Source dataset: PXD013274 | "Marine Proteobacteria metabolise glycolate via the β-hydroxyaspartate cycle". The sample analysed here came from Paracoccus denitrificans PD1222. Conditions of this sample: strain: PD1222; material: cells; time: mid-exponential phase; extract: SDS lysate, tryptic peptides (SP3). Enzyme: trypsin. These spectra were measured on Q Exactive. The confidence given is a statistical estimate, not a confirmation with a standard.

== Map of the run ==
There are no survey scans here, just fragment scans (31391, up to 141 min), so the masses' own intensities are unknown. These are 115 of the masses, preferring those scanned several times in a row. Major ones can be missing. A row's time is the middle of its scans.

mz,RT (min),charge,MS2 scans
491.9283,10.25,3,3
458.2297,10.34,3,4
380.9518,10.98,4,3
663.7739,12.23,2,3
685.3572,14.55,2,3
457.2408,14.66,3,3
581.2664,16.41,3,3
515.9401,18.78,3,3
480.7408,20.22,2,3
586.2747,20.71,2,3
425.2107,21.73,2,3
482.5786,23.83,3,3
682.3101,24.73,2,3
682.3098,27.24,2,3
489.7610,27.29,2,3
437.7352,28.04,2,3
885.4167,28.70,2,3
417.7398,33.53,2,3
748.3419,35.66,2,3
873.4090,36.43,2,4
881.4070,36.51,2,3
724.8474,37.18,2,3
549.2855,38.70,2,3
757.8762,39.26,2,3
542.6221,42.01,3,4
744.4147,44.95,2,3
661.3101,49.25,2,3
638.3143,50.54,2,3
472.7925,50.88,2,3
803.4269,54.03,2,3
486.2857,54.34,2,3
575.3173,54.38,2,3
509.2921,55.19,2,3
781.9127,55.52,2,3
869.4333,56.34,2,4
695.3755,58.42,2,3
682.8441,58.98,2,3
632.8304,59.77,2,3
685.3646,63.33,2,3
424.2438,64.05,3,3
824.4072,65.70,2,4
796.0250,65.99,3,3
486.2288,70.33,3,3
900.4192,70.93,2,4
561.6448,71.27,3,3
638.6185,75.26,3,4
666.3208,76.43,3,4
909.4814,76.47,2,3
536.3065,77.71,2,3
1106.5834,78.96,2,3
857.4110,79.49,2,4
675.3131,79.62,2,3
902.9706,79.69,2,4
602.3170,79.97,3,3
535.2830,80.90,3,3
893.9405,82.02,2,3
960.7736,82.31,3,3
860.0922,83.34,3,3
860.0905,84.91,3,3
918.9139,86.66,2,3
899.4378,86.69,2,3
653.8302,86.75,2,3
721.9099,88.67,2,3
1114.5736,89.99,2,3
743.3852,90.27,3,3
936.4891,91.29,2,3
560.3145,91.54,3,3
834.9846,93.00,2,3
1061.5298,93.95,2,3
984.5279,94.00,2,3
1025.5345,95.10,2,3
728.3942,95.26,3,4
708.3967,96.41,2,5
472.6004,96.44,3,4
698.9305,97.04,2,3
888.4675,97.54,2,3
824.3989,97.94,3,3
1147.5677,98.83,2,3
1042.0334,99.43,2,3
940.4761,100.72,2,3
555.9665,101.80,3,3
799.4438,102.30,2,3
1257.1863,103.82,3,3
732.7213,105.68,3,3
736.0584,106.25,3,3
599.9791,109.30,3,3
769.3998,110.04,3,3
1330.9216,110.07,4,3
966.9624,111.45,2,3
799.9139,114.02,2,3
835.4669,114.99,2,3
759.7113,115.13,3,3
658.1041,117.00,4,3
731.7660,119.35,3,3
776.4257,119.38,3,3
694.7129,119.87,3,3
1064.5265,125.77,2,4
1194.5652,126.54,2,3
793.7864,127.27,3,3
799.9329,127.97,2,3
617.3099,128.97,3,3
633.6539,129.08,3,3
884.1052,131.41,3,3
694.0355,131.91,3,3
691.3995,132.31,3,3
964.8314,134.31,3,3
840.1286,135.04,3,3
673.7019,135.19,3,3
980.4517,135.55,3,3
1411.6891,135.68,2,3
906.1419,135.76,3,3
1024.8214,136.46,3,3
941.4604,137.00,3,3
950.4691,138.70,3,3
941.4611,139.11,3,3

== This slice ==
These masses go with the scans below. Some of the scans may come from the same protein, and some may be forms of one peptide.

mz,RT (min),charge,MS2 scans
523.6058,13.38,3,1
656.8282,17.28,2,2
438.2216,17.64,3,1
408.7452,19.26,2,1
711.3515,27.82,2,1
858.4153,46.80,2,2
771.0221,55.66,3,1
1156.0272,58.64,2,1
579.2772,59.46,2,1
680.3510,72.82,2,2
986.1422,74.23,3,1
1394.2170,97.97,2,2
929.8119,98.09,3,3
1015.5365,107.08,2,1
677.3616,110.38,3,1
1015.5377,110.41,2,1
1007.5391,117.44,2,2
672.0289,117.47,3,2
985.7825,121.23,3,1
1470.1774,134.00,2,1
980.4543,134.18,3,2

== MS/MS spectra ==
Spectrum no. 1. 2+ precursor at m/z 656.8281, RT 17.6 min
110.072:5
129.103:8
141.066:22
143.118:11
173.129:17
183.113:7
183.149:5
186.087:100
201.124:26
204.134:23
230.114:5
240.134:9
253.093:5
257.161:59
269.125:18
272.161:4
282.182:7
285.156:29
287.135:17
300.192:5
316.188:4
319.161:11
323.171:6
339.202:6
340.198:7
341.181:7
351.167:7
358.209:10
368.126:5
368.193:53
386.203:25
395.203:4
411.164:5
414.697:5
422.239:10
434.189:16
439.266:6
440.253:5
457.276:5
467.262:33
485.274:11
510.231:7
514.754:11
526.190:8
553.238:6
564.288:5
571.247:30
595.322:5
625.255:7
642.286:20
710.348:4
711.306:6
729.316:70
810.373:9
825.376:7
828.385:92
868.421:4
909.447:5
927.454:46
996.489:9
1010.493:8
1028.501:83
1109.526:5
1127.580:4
Peak assignments:
y2 +GK 204.134
y3 +D 319.161
y4 +D 434.189
y5 +H 571.247
y6 +A 642.286
y7 +S 729.316
y8 +V 828.385
y8++ 414.697
y9 +V 927.454
y10 +T 1028.501
y10++ 514.754
y11 +V 1127.580
y11++ 564.288
b3 +GGA 186.087
b4 +V 285.156
b5 +T 386.203
b6 +V 485.274
b12 1109.526
y1-H2O 129.103
y5-H2O 553.238
y6-NH3 625.255
y7-H2O 711.306
y8-H2O 810.373
y9-H2O 909.447
y10-H2O 1010.493
b5-H2O 368.193
b6-H2O 467.262
a4 257.161
a5 358.209
a6 457.276
internal VT-CO 173.129
internal VT-H2O 183.113
internal VT 201.124
internal HD 253.093
internal AVT 272.161
internal VTV-H2O 282.182
internal VTV 300.192
internal VSAH 395.203
internal SAHD 411.164
imm. H 110.072
Top hit: GGAVTVVSAHDDGK
P(correct): 99%
From: Amino acid/amide ABC transporter substrate-binding protein, HAAT family (Pden_3932, A1B904)

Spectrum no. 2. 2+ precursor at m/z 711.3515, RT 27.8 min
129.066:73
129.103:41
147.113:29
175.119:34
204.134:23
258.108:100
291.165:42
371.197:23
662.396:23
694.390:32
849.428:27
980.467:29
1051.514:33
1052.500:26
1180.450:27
Peak assignments:
y1 +K 147.113
y2 +G 204.134
y3 +S 291.165
y8 849.428
y9 +M 980.467
y10 +A 1051.514
b2 +GA 129.066
b3 +E 258.108
b4 +L 371.197
y1-H2O 129.103
Top hit: GAELAMKEVSDSGK
P(correct): 99%
From: Amino acid/amide ABC transporter substrate-binding protein, HAAT family (Pden_3932, A1B904)

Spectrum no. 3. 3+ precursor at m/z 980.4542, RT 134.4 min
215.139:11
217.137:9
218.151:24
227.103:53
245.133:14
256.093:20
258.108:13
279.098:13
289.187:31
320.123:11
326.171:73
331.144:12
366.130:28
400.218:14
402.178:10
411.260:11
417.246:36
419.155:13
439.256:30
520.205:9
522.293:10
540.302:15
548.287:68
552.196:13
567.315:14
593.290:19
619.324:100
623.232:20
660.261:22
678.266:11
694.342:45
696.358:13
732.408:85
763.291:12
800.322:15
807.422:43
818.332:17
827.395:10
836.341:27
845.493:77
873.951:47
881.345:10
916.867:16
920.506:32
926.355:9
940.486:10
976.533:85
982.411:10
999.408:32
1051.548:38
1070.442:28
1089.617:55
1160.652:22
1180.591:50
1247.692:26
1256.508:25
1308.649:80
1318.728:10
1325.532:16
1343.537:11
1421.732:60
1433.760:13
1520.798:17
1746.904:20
Peak assignments:
y2 +AK 218.151
y3 +A 289.187
y4 +Q 417.246
y5 +M 548.287
y6 +A 619.324
y7 +L 732.408
y8 +L 845.493
y9 +M 976.533
y10 +L 1089.617
y11 +A 1160.652
y12 +S 1247.692
y13 +A 1318.728
y14 +D 1433.760
b3 +EAG 258.108
b5 +FD 520.205
b9 836.341
b10 +Y 999.408
b11 +A 1070.442
b13 +GE 1256.508
b14 +S 1343.537
y4-NH3 400.218
b7-H2O 660.261
b9-H2O 818.332
b14-H2O 1325.532
internal LM-CO 217.137
internal LM 245.133
internal YD 279.098
internal GFD 320.123
internal AMQ 331.144
internal SYD 366.130
internal AMQA 402.178
Top hit: EAGFDGTSAYAGESYDASALMLLAMQAAK
P(correct): 99%
From: Amino acid/amide ABC transporter substrate-binding protein, HAAT family (Pden_3932, A1B904)
Likely co-fragmented peptide: TLPEVIQEMLLTTTSER (2+), giving b2 215.139, b5 540.302, y5 593.290, y6 694.342, y7 807.422, y8 920.506, y9 1051.548, y10 1180.591, y11 1308.649, y12 1421.732, y13 1520.798, y15 1746.904

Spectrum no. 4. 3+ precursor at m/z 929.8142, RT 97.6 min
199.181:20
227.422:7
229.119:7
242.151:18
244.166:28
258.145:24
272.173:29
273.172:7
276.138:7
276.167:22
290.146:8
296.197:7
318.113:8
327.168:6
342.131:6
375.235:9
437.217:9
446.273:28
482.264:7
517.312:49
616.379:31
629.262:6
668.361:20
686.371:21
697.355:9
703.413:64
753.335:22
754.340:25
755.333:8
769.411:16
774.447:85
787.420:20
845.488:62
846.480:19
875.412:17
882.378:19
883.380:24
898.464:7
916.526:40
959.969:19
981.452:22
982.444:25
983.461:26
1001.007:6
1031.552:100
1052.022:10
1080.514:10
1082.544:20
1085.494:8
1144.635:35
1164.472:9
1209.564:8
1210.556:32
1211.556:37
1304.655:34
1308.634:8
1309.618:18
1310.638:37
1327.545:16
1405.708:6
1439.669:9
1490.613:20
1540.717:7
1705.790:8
Peak assignments:
y2 +TR 276.167
y3 +V 375.235
y4 +A 446.273
y5 +A 517.312
y6 +V 616.379
y7 +S 703.413
y8 +A 774.447
y9 +A 845.488
y10 +A 916.526
y11 +D 1031.552
y12 +I 1144.635
y13 +C(+57.02) 1304.655
y14 +T 1405.708
y17 +ADN 1705.790
y20++ +PVV 1001.007
b7 686.371
b8 +T 787.420
b7-H2O 668.361
b8-H2O 769.411
a2 199.181
internal LD 229.119
internal VAA 242.151
internal ASV 258.145
internal PVV 296.197
internal PVVAD 482.264
Top hit: LLDGSTVTPVVADNTC(+57.02)IDAAASVAAVTR
P(correct): 99%
From: Amino acid/amide ABC transporter substrate-binding protein, HAAT family (Pden_3932, A1B904)
Likely co-fragmented peptide: GMETEVEVVEGMQFDR (2+), giving y2 290.146, b3 318.113, y3 437.217, y6 753.335, y7 882.378, y8 981.452, y9 1080.514, y10 1209.564, y11 1308.634

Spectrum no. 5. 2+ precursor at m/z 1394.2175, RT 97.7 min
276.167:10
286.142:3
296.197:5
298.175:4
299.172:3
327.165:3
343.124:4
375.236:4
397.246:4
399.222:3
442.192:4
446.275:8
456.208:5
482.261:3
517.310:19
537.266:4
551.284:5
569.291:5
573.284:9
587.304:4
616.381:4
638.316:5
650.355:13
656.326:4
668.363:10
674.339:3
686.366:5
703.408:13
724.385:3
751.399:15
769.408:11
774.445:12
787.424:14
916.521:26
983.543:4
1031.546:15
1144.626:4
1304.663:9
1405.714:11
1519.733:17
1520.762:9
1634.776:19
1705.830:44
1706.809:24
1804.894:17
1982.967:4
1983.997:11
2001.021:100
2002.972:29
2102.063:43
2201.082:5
Same neutral mass as scan 4, at another charge and at about the same time. The peaks in common include that scan's y6, y7, y8, y10, y11, y12, y13 and y14.
Peak assignments:
y2 +TR 276.167
y3 +V 375.236
y4 +A 446.275
y5 +A 517.310
y6 +V 616.381
y7 +S 703.408
y8 +A 774.445
y10 +AA 916.521
y11 +D 1031.546
y12 +I 1144.626
y13 +C(+57.02) 1304.663
y14 +T 1405.714
y15 +N 1519.733
y16 +D 1634.776
y17 +A 1705.830
y18 +V 1804.894
y20 +PV 2001.021
y21 +T 2102.063
y22 +V 2201.082
b4 399.222
b6 +ST 587.304
b7 +V 686.366
b8 +T 787.424
b10 +PV 983.543
y20-H2O 1982.967
y20-NH3 1983.997
b6-H2O 569.291
b7-H2O 668.363
b8-H2O 769.408
internal LDG 286.142
internal PVV 296.197
internal VTP 298.175
internal VTPV 397.246
internal PVVAD 482.261
Top hit: LLDGSTVTPVVADNTC(+57.02)IDAAASVAAVTR
P(correct): 99%
From: Amino acid/amide ABC transporter substrate-binding protein, HAAT family (Pden_3932, A1B904)

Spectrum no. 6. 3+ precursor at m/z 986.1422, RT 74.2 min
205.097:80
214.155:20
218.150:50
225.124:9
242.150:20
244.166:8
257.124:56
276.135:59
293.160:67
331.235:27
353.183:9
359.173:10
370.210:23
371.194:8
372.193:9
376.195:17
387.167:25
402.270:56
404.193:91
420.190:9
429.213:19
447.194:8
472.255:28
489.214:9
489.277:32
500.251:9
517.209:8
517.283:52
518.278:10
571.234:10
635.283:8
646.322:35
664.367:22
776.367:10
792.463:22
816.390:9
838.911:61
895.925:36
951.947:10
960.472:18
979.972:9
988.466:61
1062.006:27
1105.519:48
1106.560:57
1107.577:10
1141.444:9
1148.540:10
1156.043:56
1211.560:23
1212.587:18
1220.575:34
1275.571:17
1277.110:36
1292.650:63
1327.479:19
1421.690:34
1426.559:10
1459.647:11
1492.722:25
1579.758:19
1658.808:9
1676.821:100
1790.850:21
Peak assignments:
y2 +AK 218.150
y3 +L 331.235
y4 +A 402.270
y6 +FD 664.367
y7 +K 792.463
y12 1292.650
y13 +E 1421.690
y14 +A 1492.722
y15 +S 1579.758
y16 +P 1676.821
y16++ 838.911
y17 +N 1790.850
y17++ 895.925
y19++ +GQ 988.466
y20++ +F 1062.006
y21++ +S 1105.519
y22++ +T 1156.043
y24++ +LE 1277.110
b2 +FG 205.097
b3 +A 276.135
b4 +Q 404.193
b5 +L 517.283
b6 +E 646.322
y16-H2O 1658.808
b4-NH3 387.167
b5-NH3 500.251
b8-H2O 816.390
b11-H2O 1148.540
b23-H2O++ 1211.560
internal QL-CO 214.155
internal QL 242.150
internal GAQ 257.124
internal QLE-H2O 353.183
internal GAQL 370.210
internal QLE 371.194
internal SFGQ 420.190
internal PSAEGE 571.234
Top hit: FGAQLETSFGQNPSAEGEGQEKFDALAK
P(correct): 90%
From: Amino acid/amide ABC transporter substrate-binding protein, HAAT family (Pden_3932, A1B904)

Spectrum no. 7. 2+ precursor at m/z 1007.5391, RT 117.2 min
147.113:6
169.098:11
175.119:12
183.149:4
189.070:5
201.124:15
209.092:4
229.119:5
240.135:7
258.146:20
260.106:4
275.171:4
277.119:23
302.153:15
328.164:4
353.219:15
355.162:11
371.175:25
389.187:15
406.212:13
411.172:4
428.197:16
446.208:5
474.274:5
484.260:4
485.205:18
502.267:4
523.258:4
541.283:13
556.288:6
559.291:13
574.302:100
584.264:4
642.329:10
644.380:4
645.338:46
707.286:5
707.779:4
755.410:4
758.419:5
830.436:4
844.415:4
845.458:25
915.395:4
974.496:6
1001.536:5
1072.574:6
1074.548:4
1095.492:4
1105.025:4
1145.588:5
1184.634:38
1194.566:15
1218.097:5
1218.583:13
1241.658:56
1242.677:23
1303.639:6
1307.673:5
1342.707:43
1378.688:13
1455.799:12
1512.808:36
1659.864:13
Peak assignments:
y1 +K 147.113
y2 +Q 275.171
y3 +M 406.212
y5 +PA 574.302
y6 +A 645.338
y7 +I 758.419
y8 +S 845.458
y9 +E 974.496
y11 +PL 1184.634
y12 +G 1241.658
y13 +T 1342.707
y14 +L 1455.799
y15 +G 1512.808
b2 +MG 189.070
b3 +I 302.153
b4 +S 389.187
b5 +L 502.267
b6 +G 559.291
b9 +LTG 830.436
y2-NH3 258.146
b4-H2O 371.175
b5-H2O 484.260
b6-H2O 541.283
b8-H2O 755.410
a5 474.274
internal AP 169.098
internal IS 201.124
internal APA 240.135
internal MQ 260.106
internal IAPA 353.219
internal PAMQ 428.197
Top hit: MGISLGLTGPLESIAPAMQK
P(correct): 99%
From: Amino acid/amide ABC transporter substrate-binding protein, HAAT family (Pden_3932, A1B904)

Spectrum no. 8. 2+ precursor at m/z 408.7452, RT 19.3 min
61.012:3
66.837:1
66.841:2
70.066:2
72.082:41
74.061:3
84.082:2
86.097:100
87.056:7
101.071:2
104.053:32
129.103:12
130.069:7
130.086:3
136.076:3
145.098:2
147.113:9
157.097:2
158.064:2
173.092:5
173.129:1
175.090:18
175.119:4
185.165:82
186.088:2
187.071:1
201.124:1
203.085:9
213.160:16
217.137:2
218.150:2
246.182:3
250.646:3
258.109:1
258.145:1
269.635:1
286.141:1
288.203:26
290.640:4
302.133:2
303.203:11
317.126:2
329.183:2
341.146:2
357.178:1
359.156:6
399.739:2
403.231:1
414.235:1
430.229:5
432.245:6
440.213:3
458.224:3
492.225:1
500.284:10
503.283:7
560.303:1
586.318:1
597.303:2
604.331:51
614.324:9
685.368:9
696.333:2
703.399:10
Peak assignments:
y1 +K 147.113
y2 +V 246.182
y3 +G 303.203
y4 +E 432.245
y5 +A 503.283
y6 +T 604.331
y7 +V 703.399
b2 +LV 213.160
y1-H2O 129.103
y1-NH3 130.086
y4-H2O 414.235
y6-H2O 586.318
a2 185.165
prec-H2O++ 399.739
internal TA-CO 145.098
internal GV 157.097
internal TA 173.092
internal VT-CO 173.129
internal EG 187.071
internal VT 201.124
internal AEG 258.109
internal EGV 286.141
internal TAE 302.133
internal AEGV 357.178
internal TAEG 359.156
imm. V 72.082
imm. T 74.061
imm. K-NH3 84.082
imm. L/I 86.097
Top hit: LVTAEGVK
P(correct): 99%
From: Amino acid/amide ABC transporter substrate-binding protein, HAAT family (Pden_3932, A1B904)
Likely co-fragmented peptide: MANPDLR (2+), giving y1 175.119, b2 203.085, y2 288.203, b3 317.126, y3 403.231, y4 500.284, y5 614.324, y6 685.368

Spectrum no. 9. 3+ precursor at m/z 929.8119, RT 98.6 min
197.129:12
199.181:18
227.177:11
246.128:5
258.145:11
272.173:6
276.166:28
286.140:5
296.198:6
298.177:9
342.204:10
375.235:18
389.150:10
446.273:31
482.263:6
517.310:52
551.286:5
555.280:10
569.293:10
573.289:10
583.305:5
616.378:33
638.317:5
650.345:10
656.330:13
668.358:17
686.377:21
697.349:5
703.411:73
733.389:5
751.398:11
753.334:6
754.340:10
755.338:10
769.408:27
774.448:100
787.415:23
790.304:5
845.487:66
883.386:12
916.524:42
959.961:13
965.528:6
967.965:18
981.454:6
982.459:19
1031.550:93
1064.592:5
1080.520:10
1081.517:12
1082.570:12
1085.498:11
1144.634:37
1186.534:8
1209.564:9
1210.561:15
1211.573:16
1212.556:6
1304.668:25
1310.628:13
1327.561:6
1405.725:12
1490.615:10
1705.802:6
The same neutral mass as scan 5, in a different charge state. Shared peaks include that scan's y6, y7, y8, y10, y11, y12, y13 and y14.
Peak assignments:
y2 +TR 276.166
y3 +V 375.235
y4 +A 446.273
y5 +A 517.310
y6 +V 616.378
y7 +S 703.411
y8 +A 774.448
y9 +A 845.487
y10 +A 916.524
y11 +D 1031.550
y12 +I 1144.634
y13 +C(+57.02) 1304.668
y14 +T 1405.725
b2 +LL 227.177
b3 +D 342.204
b7 686.377
b8 +T 787.415
b6-H2O 569.293
b7-H2O 668.358
b8-H2O 769.408
b10-H2O 965.528
b11-H2O 1064.592
a2 199.181
internal PV 197.129
internal ASV 258.145
internal LDG 286.140
internal PVV 296.198
internal VTP 298.177
internal C(+57.02)ID 389.150
internal PVVAD 482.263
Top hit: LLDGSTVTPVVADNTC(+57.02)IDAAASVAAVTR
P(correct): 99%
From: Amino acid/amide ABC transporter substrate-binding protein, HAAT family (Pden_3932, A1B904)
Likely co-fragmented peptide: GMETEVEVVEGMQFDR (2+), giving y6 753.334, y8 981.454, y9 1080.520, y10 1209.564

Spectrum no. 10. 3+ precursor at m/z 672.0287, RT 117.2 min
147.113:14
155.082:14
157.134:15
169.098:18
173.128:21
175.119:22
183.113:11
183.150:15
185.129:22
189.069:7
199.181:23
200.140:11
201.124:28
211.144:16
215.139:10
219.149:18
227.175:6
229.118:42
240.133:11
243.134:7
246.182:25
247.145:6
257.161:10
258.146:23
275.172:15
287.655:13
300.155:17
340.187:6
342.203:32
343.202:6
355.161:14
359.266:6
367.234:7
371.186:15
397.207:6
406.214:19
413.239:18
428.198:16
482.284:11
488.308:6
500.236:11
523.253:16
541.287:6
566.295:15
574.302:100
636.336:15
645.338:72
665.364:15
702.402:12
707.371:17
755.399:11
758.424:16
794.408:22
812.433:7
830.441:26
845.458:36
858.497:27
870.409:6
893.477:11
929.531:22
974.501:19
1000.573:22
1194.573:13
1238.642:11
The same neutral mass as scan 7, at another charge and at about the same time. The peaks in common include scan 7's y1, y2, y3, y5, y6, y7, y8 and y9.
Peak assignments:
y1 +K 147.113
y2 +Q 275.172
y3 +M 406.214
y5 +PA 574.302
y5++ 287.655
y6 +A 645.338
y7 +I 758.424
y8 +S 845.458
y9 +E 974.501
b2 +MG 189.069
b9 830.441
y2-H2O 257.161
y2-NH3 258.146
b6-H2O 541.287
b9-H2O 812.433
b13-H2O 1238.642
internal APA 240.133
internal PLE 340.187
internal GPLE 397.207
internal PAMQ 428.198
Top hit: MGISLGLTGPLESIAPAMQK
P(correct): 99%
From: Amino acid/amide ABC transporter substrate-binding protein, HAAT family (Pden_3932, A1B904)

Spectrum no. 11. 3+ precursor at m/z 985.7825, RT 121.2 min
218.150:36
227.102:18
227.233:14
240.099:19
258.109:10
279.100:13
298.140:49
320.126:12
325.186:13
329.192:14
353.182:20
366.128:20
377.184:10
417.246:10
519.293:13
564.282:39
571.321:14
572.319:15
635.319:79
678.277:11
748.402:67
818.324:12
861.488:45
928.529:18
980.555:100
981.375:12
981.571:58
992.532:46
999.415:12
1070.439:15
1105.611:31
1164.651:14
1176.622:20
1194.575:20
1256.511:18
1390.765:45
Relative to scan 3, this peptide measures about 15.98 Da heavier. The peaks in common include that scan's b3, b10, b11, b13, y2 and y4. Shifted by that mass: scan 3's y5 to 564.282, y6 to 635.319, y7 to 748.402, y8 to 861.488, y9 to 992.532.
Peak assignments:
y2 +AK 218.150
y4 +QA 417.246
y5 +M(+15.99) 564.282
y6 +A 635.319
y7 +L 748.402
y8 +L 861.488
y9 +M 992.532
y10 +L 1105.611
b3 +EAG 258.109
b7 678.277
b10 +SAY 999.415
b11 +A 1070.439
b13 +GE 1256.511
y6-CH4SO 571.321
y9-CH4SO 928.529
b3-H2O 240.099
b9-H2O 818.324
internal YD 279.100
internal GFD 320.126
internal SYD 366.128
Top hit: EAGFDGTSAYAGESYDASALMLLAM(+15.99)QAAK
P(correct): 90%
From: Amino acid/amide ABC transporter substrate-binding protein, HAAT family (Pden_3932, A1B904)

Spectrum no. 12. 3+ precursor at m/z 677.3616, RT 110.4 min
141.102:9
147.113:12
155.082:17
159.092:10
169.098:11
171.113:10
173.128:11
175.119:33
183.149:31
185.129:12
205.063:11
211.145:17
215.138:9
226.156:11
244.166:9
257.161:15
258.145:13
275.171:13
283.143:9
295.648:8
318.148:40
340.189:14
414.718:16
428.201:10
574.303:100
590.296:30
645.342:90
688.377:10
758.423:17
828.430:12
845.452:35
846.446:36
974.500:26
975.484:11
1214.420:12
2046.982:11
Compared with scan 10, the neutral mass is about 16.00 Da heavier. The peaks in common include scan 10's y1, y2, y5, y6, y7, y8 and y9. Shifted by that mass: that scan's b2 to 205.063, b9 to 846.446.
Peak assignments:
y1 +K 147.113
y2 +Q 275.171
y5 +PAM 574.303
y6 +A 645.342
y7 +I 758.423
y8 +S 845.452
y9 +E 974.500
b2 +M(+15.99)G 205.063
b3 +I 318.148
b7 688.377
b9 +TG 846.446
y2-H2O 257.161
y2-NH3 258.145
y8-NH3++ 414.718
b9-H2O 828.430
internal AP-CO 141.102
internal GP 155.082
internal AP 169.098
internal GI 171.113
internal PL-CO 183.149
internal IA 185.129
internal PL 211.145
internal LT 215.138
internal PLE 340.189
internal PAMQ 428.201
Top hit: M(+15.99)GISLGLTGPLESIAPAMQK
P(correct): 99%
From: Amino acid/amide ABC transporter substrate-binding protein, HAAT family (Pden_3932, A1B904)

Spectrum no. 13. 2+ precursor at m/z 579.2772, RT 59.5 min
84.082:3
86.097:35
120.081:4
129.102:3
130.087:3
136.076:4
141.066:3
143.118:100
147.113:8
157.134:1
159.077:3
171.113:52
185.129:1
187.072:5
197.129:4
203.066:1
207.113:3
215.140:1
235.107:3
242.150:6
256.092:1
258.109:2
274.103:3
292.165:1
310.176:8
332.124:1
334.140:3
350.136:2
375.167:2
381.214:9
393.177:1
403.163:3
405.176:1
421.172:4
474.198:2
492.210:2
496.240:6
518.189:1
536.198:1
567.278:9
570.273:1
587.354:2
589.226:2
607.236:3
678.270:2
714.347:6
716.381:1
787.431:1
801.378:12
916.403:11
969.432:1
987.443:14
Peak assignments:
y1 +K 147.113
y2 +Y 310.176
y3 +A 381.214
y4 +D 496.240
y5 +A 567.278
y6 +F 714.347
y7 +S 801.378
y8 +D 916.403
y9 +A 987.443
b2 +GL 171.113
b3 +A 242.150
y1-H2O 129.102
y1-NH3 130.087
y2-H2O 292.165
y9-H2O 969.432
a2 143.118
prec-H2O++ 570.273
internal LA-CO 157.134
internal AD-CO 159.077
internal LA 185.129
internal AD 187.072
internal DS 203.066
internal SF-CO 207.113
internal SF 235.107
internal ADS-H2O 256.092
internal ADA 258.109
internal ADS 274.103
internal DSF-H2O 332.124
internal FAD 334.140
internal DSF 350.136
internal FADA 405.176
internal ADSF 421.172
imm. K-NH3 84.082
imm. L/I 86.097
imm. F 120.081
imm. Y 136.076
Top hit: GLADSFADAYK
P(correct): 99%
From: Amino acid/amide ABC transporter substrate-binding protein, HAAT family (Pden_3932, A1B904)

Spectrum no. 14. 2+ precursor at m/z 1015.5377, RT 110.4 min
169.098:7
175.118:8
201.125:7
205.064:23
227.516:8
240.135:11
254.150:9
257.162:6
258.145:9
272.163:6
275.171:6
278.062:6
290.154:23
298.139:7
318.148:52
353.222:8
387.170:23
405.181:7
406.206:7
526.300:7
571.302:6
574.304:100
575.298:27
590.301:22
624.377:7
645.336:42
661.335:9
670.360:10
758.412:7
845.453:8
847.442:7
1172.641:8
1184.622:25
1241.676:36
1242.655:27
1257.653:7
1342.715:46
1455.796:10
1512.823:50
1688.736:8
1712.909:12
The same neutral mass as scan 12, at another charge and at about the same time. The peaks in common include scan 12's b2, b3, y2, y5, y6, y7 and y8.
Peak assignments:
y2 +QK 275.171
y3 +M 406.206
y5 +PA 574.304
y6 +A 645.336
y7 +I 758.412
y8 +S 845.453
y11 +PLE 1184.622
y12 +G 1241.676
y13 +T 1342.715
y14 +L 1455.796
y15 +G 1512.823
y17 +SL 1712.909
b2 +M(+15.99)G 205.064
b3 +I 318.148
b4 +S 405.181
y2-H2O 257.162
y2-NH3 258.145
b3-CH4SO 254.150
b4-H2O 387.170
b7-H2O 670.360
a3 290.154
internal AP 169.098
internal IS 201.125
internal APA 240.135
Top hit: M(+15.99)GISLGLTGPLESIAPAMQK
P(correct): 99%
From: Amino acid/amide ABC transporter substrate-binding protein, HAAT family (Pden_3932, A1B904)

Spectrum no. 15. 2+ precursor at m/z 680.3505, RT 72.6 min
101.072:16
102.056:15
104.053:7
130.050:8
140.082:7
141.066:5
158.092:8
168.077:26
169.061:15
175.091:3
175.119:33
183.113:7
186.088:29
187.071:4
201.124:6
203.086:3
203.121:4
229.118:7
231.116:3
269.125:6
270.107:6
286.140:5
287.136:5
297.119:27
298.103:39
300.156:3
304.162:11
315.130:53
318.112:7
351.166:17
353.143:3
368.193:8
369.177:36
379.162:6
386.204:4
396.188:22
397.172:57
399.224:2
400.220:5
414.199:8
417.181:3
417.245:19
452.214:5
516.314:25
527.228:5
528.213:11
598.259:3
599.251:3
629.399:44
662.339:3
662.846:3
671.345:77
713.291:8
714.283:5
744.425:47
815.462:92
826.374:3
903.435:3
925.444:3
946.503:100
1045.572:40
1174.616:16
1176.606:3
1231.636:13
Peak assignments:
y1 +R 175.119
y2 +E 304.162
y3 +L 417.245
y4 +V 516.314
y5 +I 629.399
y6 +D 744.425
y7 +A 815.462
y8 +M 946.503
y9 +V 1045.572
y10 +E 1174.616
y11 +G 1231.636
b2 +QG 186.088
b3 +E 315.130
b4 +V 414.199
y3-NH3 400.220
b2-H2O 168.077
b2-NH3 169.061
b3-H2O 297.119
b3-NH3 298.103
b4-H2O 396.188
b4-NH3 397.172
b5-H2O 527.228
b5-NH3 528.213
b6-NH3 599.251
b7-H2O 713.291
b7-NH3 714.283
b8-H2O 826.374
b9-H2O 925.444
a1 101.072
a2 158.092
a3 287.136
a4 386.204
prec-H2O++ 671.345
internal MA-CO 175.091
internal GE 187.071
internal EV-CO 201.124
internal MA 203.086
internal VM-CO 203.121
internal EV 229.118
internal VM 231.116
internal GEV 286.140
internal ADI 300.156
internal MAD 318.112
internal ADIV 399.224
internal GEVM 417.181
imm. E 102.056
imm. M 104.053
Top hit: QGEVMADIVLER
P(correct): 99%
From: Amino acid/amide ABC transporter substrate-binding protein, HAAT family (Pden_3932, A1B904)

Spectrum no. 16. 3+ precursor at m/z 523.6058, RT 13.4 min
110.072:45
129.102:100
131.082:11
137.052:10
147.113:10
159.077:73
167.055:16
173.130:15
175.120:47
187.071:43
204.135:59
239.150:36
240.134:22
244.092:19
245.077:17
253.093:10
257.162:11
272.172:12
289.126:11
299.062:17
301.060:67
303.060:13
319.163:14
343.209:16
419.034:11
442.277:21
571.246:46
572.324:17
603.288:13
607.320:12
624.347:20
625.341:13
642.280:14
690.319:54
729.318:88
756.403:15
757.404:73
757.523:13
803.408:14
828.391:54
Relative to scan 1, the neutral mass is about 256.15 Da heavier. Shared peaks include that scan's y2, y3, y5, y6, y7 and y8.
Peak assignments:
y1 +K 147.113
y2 +G 204.135
y3 +D 319.163
y5 +HD 571.246
y6 +A 642.280
y7 +S 729.318
y8 +V 828.391
b2 +QK 257.162
y1-H2O 129.102
b2-H2O 239.150
b2-NH3 240.134
b7-H2O 624.347
b7-NH3 625.341
imm. H 110.072
Top hit: QKGGAVTVVSAHDDGK
P(correct): 99%
From: Amino acid/amide ABC transporter substrate-binding protein, HAAT family (Pden_3932, A1B904)

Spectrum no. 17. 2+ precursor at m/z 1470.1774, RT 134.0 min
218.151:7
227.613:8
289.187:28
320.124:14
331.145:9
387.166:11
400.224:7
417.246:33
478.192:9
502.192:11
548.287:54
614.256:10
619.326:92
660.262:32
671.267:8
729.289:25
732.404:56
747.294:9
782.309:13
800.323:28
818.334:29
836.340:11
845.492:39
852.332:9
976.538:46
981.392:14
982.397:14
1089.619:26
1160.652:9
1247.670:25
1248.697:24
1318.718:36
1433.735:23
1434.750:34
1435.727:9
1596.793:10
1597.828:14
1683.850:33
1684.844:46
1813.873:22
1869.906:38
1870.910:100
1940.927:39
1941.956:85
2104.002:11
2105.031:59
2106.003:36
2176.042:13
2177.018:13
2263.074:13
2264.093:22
The same neutral mass as scan 3, in a different charge state and at about the same time. Shared peaks include that scan's y7, y8, y9, y10, y11, y12, y13 and y14.
Peak assignments:
y2 +AK 218.151
y3 +A 289.187
y4 +Q 417.246
y5 +M 548.287
y6 +A 619.326
y7 +L 732.404
y8 +L 845.492
y9 +M 976.538
y10 +L 1089.619
y11 +A 1160.652
y12 +S 1247.670
y13 +A 1318.718
y14 +D 1433.735
y15 +Y 1596.793
y16 +S 1683.850
y18 +GE 1869.906
y19 +A 1940.927
y20 +Y 2104.002
b9 836.340
y4-NH3 400.224
b4-H2O 387.166
b5-H2O 502.192
b7-H2O 660.262
b8-H2O 747.294
b9-H2O 818.334
b10-H2O 981.392
internal GFD 320.124
internal AMQ 331.145
b10-H2O iso1 982.397
y14 iso1 1434.750
y16 iso1 1684.844
Top hit: EAGFDGTSAYAGESYDASALMLLAMQAAK
P(correct): 99%
From: Amino acid/amide ABC transporter substrate-binding protein, HAAT family (Pden_3932, A1B904)

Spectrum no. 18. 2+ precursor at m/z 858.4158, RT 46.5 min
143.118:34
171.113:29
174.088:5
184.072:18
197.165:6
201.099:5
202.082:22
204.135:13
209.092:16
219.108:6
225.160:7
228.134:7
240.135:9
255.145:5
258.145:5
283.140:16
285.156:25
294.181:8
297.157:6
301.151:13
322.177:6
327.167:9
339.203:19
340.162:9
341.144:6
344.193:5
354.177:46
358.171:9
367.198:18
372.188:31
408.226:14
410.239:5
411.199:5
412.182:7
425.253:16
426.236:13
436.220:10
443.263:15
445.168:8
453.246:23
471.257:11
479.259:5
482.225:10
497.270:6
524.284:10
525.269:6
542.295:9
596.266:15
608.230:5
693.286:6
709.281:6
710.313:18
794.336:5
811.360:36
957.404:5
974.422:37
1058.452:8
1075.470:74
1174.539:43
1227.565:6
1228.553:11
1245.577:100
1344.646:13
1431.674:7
Peak assignments:
y2 +GK 204.135
y3 +Y 367.198
y4 +D 482.225
y5 +N 596.266
y6 +N 710.313
y7 +T 811.360
y8 +Y 974.422
y9 +T 1075.470
y10 +V 1174.539
y11 +A 1245.577
y12 +V 1344.646
y13 +S 1431.674
b2 +GI 171.113
b3 +N 285.156
b4 +S 372.188
b5 +V 471.257
b6 +A 542.295
y6-NH3 693.286
y7-NH3 794.336
y8-NH3 957.404
y9-NH3 1058.452
y11-H2O 1227.565
y11-NH3 1228.553
b4-H2O 354.177
b5-H2O 453.246
b6-H2O 524.284
b6-NH3 525.269
a2 143.118
a4 344.193
a5 443.263
internal NS-CO 174.088
internal NS-H2O 184.072
internal NS 202.082
internal IN 228.134
internal SVA-H2O 240.135
internal SVA 258.145
internal NSV-H2O 283.140
internal NSV 301.151
internal TNND 445.168
Top hit: GINSVAVTYTNNDYGK
P(correct): 99%
From: Amino acid/amide ABC transporter substrate-binding protein, HAAT family (Pden_3932, A1B904)

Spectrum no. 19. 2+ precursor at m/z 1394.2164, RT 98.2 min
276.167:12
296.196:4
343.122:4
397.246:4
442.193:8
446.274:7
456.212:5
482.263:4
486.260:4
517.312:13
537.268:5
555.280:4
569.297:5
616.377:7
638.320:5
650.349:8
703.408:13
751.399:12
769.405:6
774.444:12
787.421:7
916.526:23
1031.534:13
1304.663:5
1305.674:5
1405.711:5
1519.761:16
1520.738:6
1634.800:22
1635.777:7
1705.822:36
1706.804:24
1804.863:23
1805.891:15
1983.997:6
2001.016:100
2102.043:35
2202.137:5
Same precursor as scan 5. The peaks in common include scan 5's y13, y14, y15, y16, y17, y18, y20 and y21.
Peak assignments:
y2 +TR 276.167
y4 +AV 446.274
y5 +A 517.312
y6 +V 616.377
y7 +S 703.408
y8 +A 774.444
y10 +AA 916.526
y11 +D 1031.534
y13 +C(+57.02)I 1304.663
y14 +T 1405.711
y15 +N 1519.761
y16 +D 1634.800
y17 +A 1705.822
y18 +V 1804.863
y20 +PV 2001.016
y21 +T 2102.043
b5 486.260
b8 +TVT 787.421
y20-NH3 1983.997
b6-H2O 569.297
b8-H2O 769.405
internal PVV 296.196
internal VTPV 397.246
internal PVVAD 482.263
y13 iso1 1305.674
Top hit: LLDGSTVTPVVADNTC(+57.02)IDAAASVAAVTR
P(correct): 99%
From: Amino acid/amide ABC transporter substrate-binding protein, HAAT family (Pden_3932, A1B904)

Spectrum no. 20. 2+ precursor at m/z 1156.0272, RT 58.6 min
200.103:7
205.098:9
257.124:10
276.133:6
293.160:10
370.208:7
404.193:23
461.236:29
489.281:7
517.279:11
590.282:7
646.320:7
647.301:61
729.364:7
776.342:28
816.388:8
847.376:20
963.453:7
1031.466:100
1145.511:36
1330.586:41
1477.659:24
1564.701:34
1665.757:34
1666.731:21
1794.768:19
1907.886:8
Compared with scan 6, the neutral mass is about 645.36 Da lighter. Shared peaks include that scan's b2, b3, b4, b5 and b6. Shifted by that mass: that scan's y12 to 647.301 (y6 here), y13 to 776.342 (y7 here), y14 to 847.376 (y8 here), y16 to 1031.466 (y10 here), y17 to 1145.511 (y11 here).
Peak assignments:
y4 461.236
y5 +E 590.282
y6 +G 647.301
y7 +E 776.342
y8 +A 847.376
y10 +PS 1031.466
y11 +N 1145.511
y13 +GQ 1330.586
y14 +F 1477.659
y15 +S 1564.701
y16 +T 1665.757
y17 +E 1794.768
y18 +L 1907.886
b2 +FG 205.098
b3 +A 276.133
b4 +Q 404.193
b5 +L 517.279
b6 +E 646.320
b7-H2O 729.364
b8-H2O 816.388
b9-H2O 963.453
a5 489.281
internal AQ 200.103
internal GAQ 257.124
internal GAQL 370.208
Top hit: FGAQLETSFGQNPSAEGEGQEK
P(correct): 99%
From: Amino acid/amide ABC transporter substrate-binding protein, HAAT family (Pden_3932, A1B904)

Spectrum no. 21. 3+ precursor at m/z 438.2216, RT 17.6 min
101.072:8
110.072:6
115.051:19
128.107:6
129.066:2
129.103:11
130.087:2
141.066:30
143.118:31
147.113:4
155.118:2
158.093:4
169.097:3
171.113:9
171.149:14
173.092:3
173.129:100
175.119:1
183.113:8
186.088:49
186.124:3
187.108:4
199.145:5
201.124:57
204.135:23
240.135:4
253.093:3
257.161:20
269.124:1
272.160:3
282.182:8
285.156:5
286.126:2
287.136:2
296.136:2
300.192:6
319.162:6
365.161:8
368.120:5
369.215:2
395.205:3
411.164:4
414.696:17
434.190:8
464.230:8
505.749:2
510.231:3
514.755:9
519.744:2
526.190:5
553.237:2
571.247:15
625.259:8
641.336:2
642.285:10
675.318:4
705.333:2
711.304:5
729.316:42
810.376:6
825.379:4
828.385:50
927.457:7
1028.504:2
Same neutral mass as scan 1, at another charge and at about the same time. Shared peaks include scan 1's y5, y6, y7, y8, y8++, y9, y10 and y10++.
Peak assignments:
y1 +K 147.113
y2 +G 204.135
y3 +D 319.162
y4 +D 434.190
y5 +H 571.247
y5++ 286.126
y6 +A 642.285
y7 +S 729.316
y7++ 365.161
y8 +V 828.385
y8++ 414.696
y9 +V 927.457
y9++ 464.230
y10 +T 1028.504
y10++ 514.755
b2 +GG 115.051
b3 +A 186.088
b4 +V 285.156
y1-H2O 129.103
y1-NH3 130.087
y2-H2O 186.124
y2-NH3 187.108
y5-H2O 553.237
y6-NH3 625.259
y7-H2O 711.304
y8-H2O 810.376
y10-H2O++ 505.749
a3 158.093
a4 257.161
internal GA-CO 101.072
internal GA 129.066
internal AV-CO 143.118
internal AV 171.113
internal VV-CO 171.149
internal VT-CO 173.129
internal VT-H2O 183.113
internal VV 199.145
internal VT 201.124
internal HD 253.093
internal AVT 272.160
internal VTV-H2O 282.182
internal SAH 296.136
internal VTV 300.192
internal HDD 368.120
internal VSAH 395.205
internal SAHD 411.164
imm. H 110.072
Top hit: GGAVTVVSAHDDGK
P(correct): 99%
From: Amino acid/amide ABC transporter substrate-binding protein, HAAT family (Pden_3932, A1B904)

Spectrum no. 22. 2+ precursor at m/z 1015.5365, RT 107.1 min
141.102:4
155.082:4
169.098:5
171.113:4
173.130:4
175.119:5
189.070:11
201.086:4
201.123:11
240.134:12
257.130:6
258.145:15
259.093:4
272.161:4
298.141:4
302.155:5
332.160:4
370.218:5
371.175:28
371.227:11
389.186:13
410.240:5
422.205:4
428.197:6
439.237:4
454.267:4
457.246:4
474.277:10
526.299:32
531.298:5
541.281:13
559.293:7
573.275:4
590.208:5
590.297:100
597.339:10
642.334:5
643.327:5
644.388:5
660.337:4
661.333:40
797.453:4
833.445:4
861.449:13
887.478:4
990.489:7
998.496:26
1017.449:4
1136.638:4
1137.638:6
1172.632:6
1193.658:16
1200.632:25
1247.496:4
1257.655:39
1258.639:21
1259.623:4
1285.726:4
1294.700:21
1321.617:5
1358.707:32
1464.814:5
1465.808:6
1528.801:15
Against scan 10, the neutral mass is about 15.99 Da heavier. Recurring here: scan 10's b2. Moved by the same mass: scan 10's y3 to 422.205, y5 to 590.297, y6 to 661.333, y8 to 861.449, y9 to 990.489.
Peak assignments:
y3 +M(+15.99)QK 422.205
y5 +PA 590.297
y6 +A 661.333
y8 +SI 861.449
y9 +E 990.489
y11 +PL 1200.632
y12 +G 1257.655
y13 +T 1358.707
y15 +GL 1528.801
b2 +MG 189.070
b3 +I 302.155
b4 +S 389.186
b6 +LG 559.293
y2-NH3 258.145
y5-CH4SO 526.299
y5-NH3 573.275
y6-CH4SO 597.339
y8-CH4SO 797.453
y11-CH4SO 1136.638
y12-CH4SO 1193.658
y13-CH4SO 1294.700
y15-CH4SO 1464.814
b4-H2O 371.175
b6-H2O 541.281
a6 531.298
internal AP-CO 141.102
internal GP 155.082
internal AP 169.098
internal GI 171.113
internal IS-CO 173.130
internal IS 201.123
internal APA 240.134
internal GLT 272.161
internal GISL 371.227
y11-CH4SO iso1 1137.638
y15-CH4SO iso1 1465.808
Top hit: MGISLGLTGPLESIAPAM(+15.99)QK
P(correct): 99%
From: Amino acid/amide ABC transporter substrate-binding protein, HAAT family (Pden_3932, A1B904)

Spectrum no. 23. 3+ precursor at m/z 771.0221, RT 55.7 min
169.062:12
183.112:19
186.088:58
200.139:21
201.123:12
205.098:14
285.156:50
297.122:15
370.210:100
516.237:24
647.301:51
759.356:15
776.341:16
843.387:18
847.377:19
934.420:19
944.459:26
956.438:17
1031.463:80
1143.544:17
The same neutral mass as scan 20, in a different charge state, but 3 min earlier. Recurring here: that scan's b2, y6, y7, y8 and y10.
Peak assignments:
y6 647.301
y7 +E 776.341
y8 +A 847.377
y9 +S 934.420
y10 +P 1031.463
y10++ 516.237
b2 +FG 205.098
internal GAQL 370.210
Top hit: FGAQLETSFGQNPSAEGEGQEK
P(correct): 90%
From: Amino acid/amide ABC transporter substrate-binding protein, HAAT family (Pden_3932, A1B904)

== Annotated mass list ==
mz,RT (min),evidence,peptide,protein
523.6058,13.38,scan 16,QKGGAVTVVSAHDDGK,"Amino acid/amide ABC transporter substrate-binding protein, HAAT family (A1B904)"
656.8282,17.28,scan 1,GGAVTVVSAHDDGK,"Amino acid/amide ABC transporter substrate-binding protein, HAAT family (A1B904)"
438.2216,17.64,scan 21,GGAVTVVSAHDDGK,"Amino acid/amide ABC transporter substrate-binding protein, HAAT family (A1B904)"
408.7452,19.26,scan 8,LVTAEGVK,"Amino acid/amide ABC transporter substrate-binding protein, HAAT family (A1B904)"
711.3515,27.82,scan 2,GAELAMKEVSDSGK,"Amino acid/amide ABC transporter substrate-binding protein, HAAT family (A1B904)"
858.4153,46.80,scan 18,GINSVAVTYTNNDYGK,"Amino acid/amide ABC transporter substrate-binding protein, HAAT family (A1B904)"
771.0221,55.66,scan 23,FGAQLETSFGQNPSAEGEGQEK,"Amino acid/amide ABC transporter substrate-binding protein, HAAT family (A1B904)"
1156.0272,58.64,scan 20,FGAQLETSFGQNPSAEGEGQEK,"Amino acid/amide ABC transporter substrate-binding protein, HAAT family (A1B904)"
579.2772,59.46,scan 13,GLADSFADAYK,"Amino acid/amide ABC transporter substrate-binding protein, HAAT family (A1B904)"
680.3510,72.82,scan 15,QGEVMADIVLER,"Amino acid/amide ABC transporter substrate-binding protein, HAAT family (A1B904)"
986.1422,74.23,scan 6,FGAQLETSFGQNPSAEGEGQEKFDALAK,"Amino acid/amide ABC transporter substrate-binding protein, HAAT family (A1B904)"
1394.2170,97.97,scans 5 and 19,LLDGSTVTPVVADNTC(+57.02)IDAAASVAAVTR,"Amino acid/amide ABC transporter substrate-binding protein, HAAT family (A1B904)"
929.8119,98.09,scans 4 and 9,LLDGSTVTPVVADNTC(+57.02)IDAAASVAAVTR,"Amino acid/amide ABC transporter substrate-binding protein, HAAT family (A1B904)"
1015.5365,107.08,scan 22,MGISLGLTGPLESIAPAM(+15.99)QK,"Amino acid/amide ABC transporter substrate-binding protein, HAAT family (A1B904)"
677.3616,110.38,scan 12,M(+15.99)GISLGLTGPLESIAPAMQK,"Amino acid/amide ABC transporter substrate-binding protein, HAAT family (A1B904)"
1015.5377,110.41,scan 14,M(+15.99)GISLGLTGPLESIAPAMQK,"Amino acid/amide ABC transporter substrate-binding protein, HAAT family (A1B904)"
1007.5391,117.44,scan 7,MGISLGLTGPLESIAPAMQK,"Amino acid/amide ABC transporter substrate-binding protein, HAAT family (A1B904)"
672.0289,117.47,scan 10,MGISLGLTGPLESIAPAMQK,"Amino acid/amide ABC transporter substrate-binding protein, HAAT family (A1B904)"
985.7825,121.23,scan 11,EAGFDGTSAYAGESYDASALMLLAM(+15.99)QAAK,"Amino acid/amide ABC transporter substrate-binding protein, HAAT family (A1B904)"
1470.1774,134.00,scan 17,EAGFDGTSAYAGESYDASALMLLAMQAAK,"Amino acid/amide ABC transporter substrate-binding protein, HAAT family (A1B904)"
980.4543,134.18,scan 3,EAGFDGTSAYAGESYDASALMLLAMQAAK,"Amino acid/amide ABC transporter substrate-binding protein, HAAT family (A1B904)"

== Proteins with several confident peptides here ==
- Scans 1, 2, 3, 4, 5, 6, 7, 8, 9, 10, 11, 12, 13, 14, 15, 16, 17, 18, 19, 20, 21, 22 and 23: 12 peptides of Amino acid/amide ABC transporter substrate-binding protein, HAAT family (Pden_3932, A1B904). These scans cover residues 25-94, 149-203 and 262-318 of its 394 residues.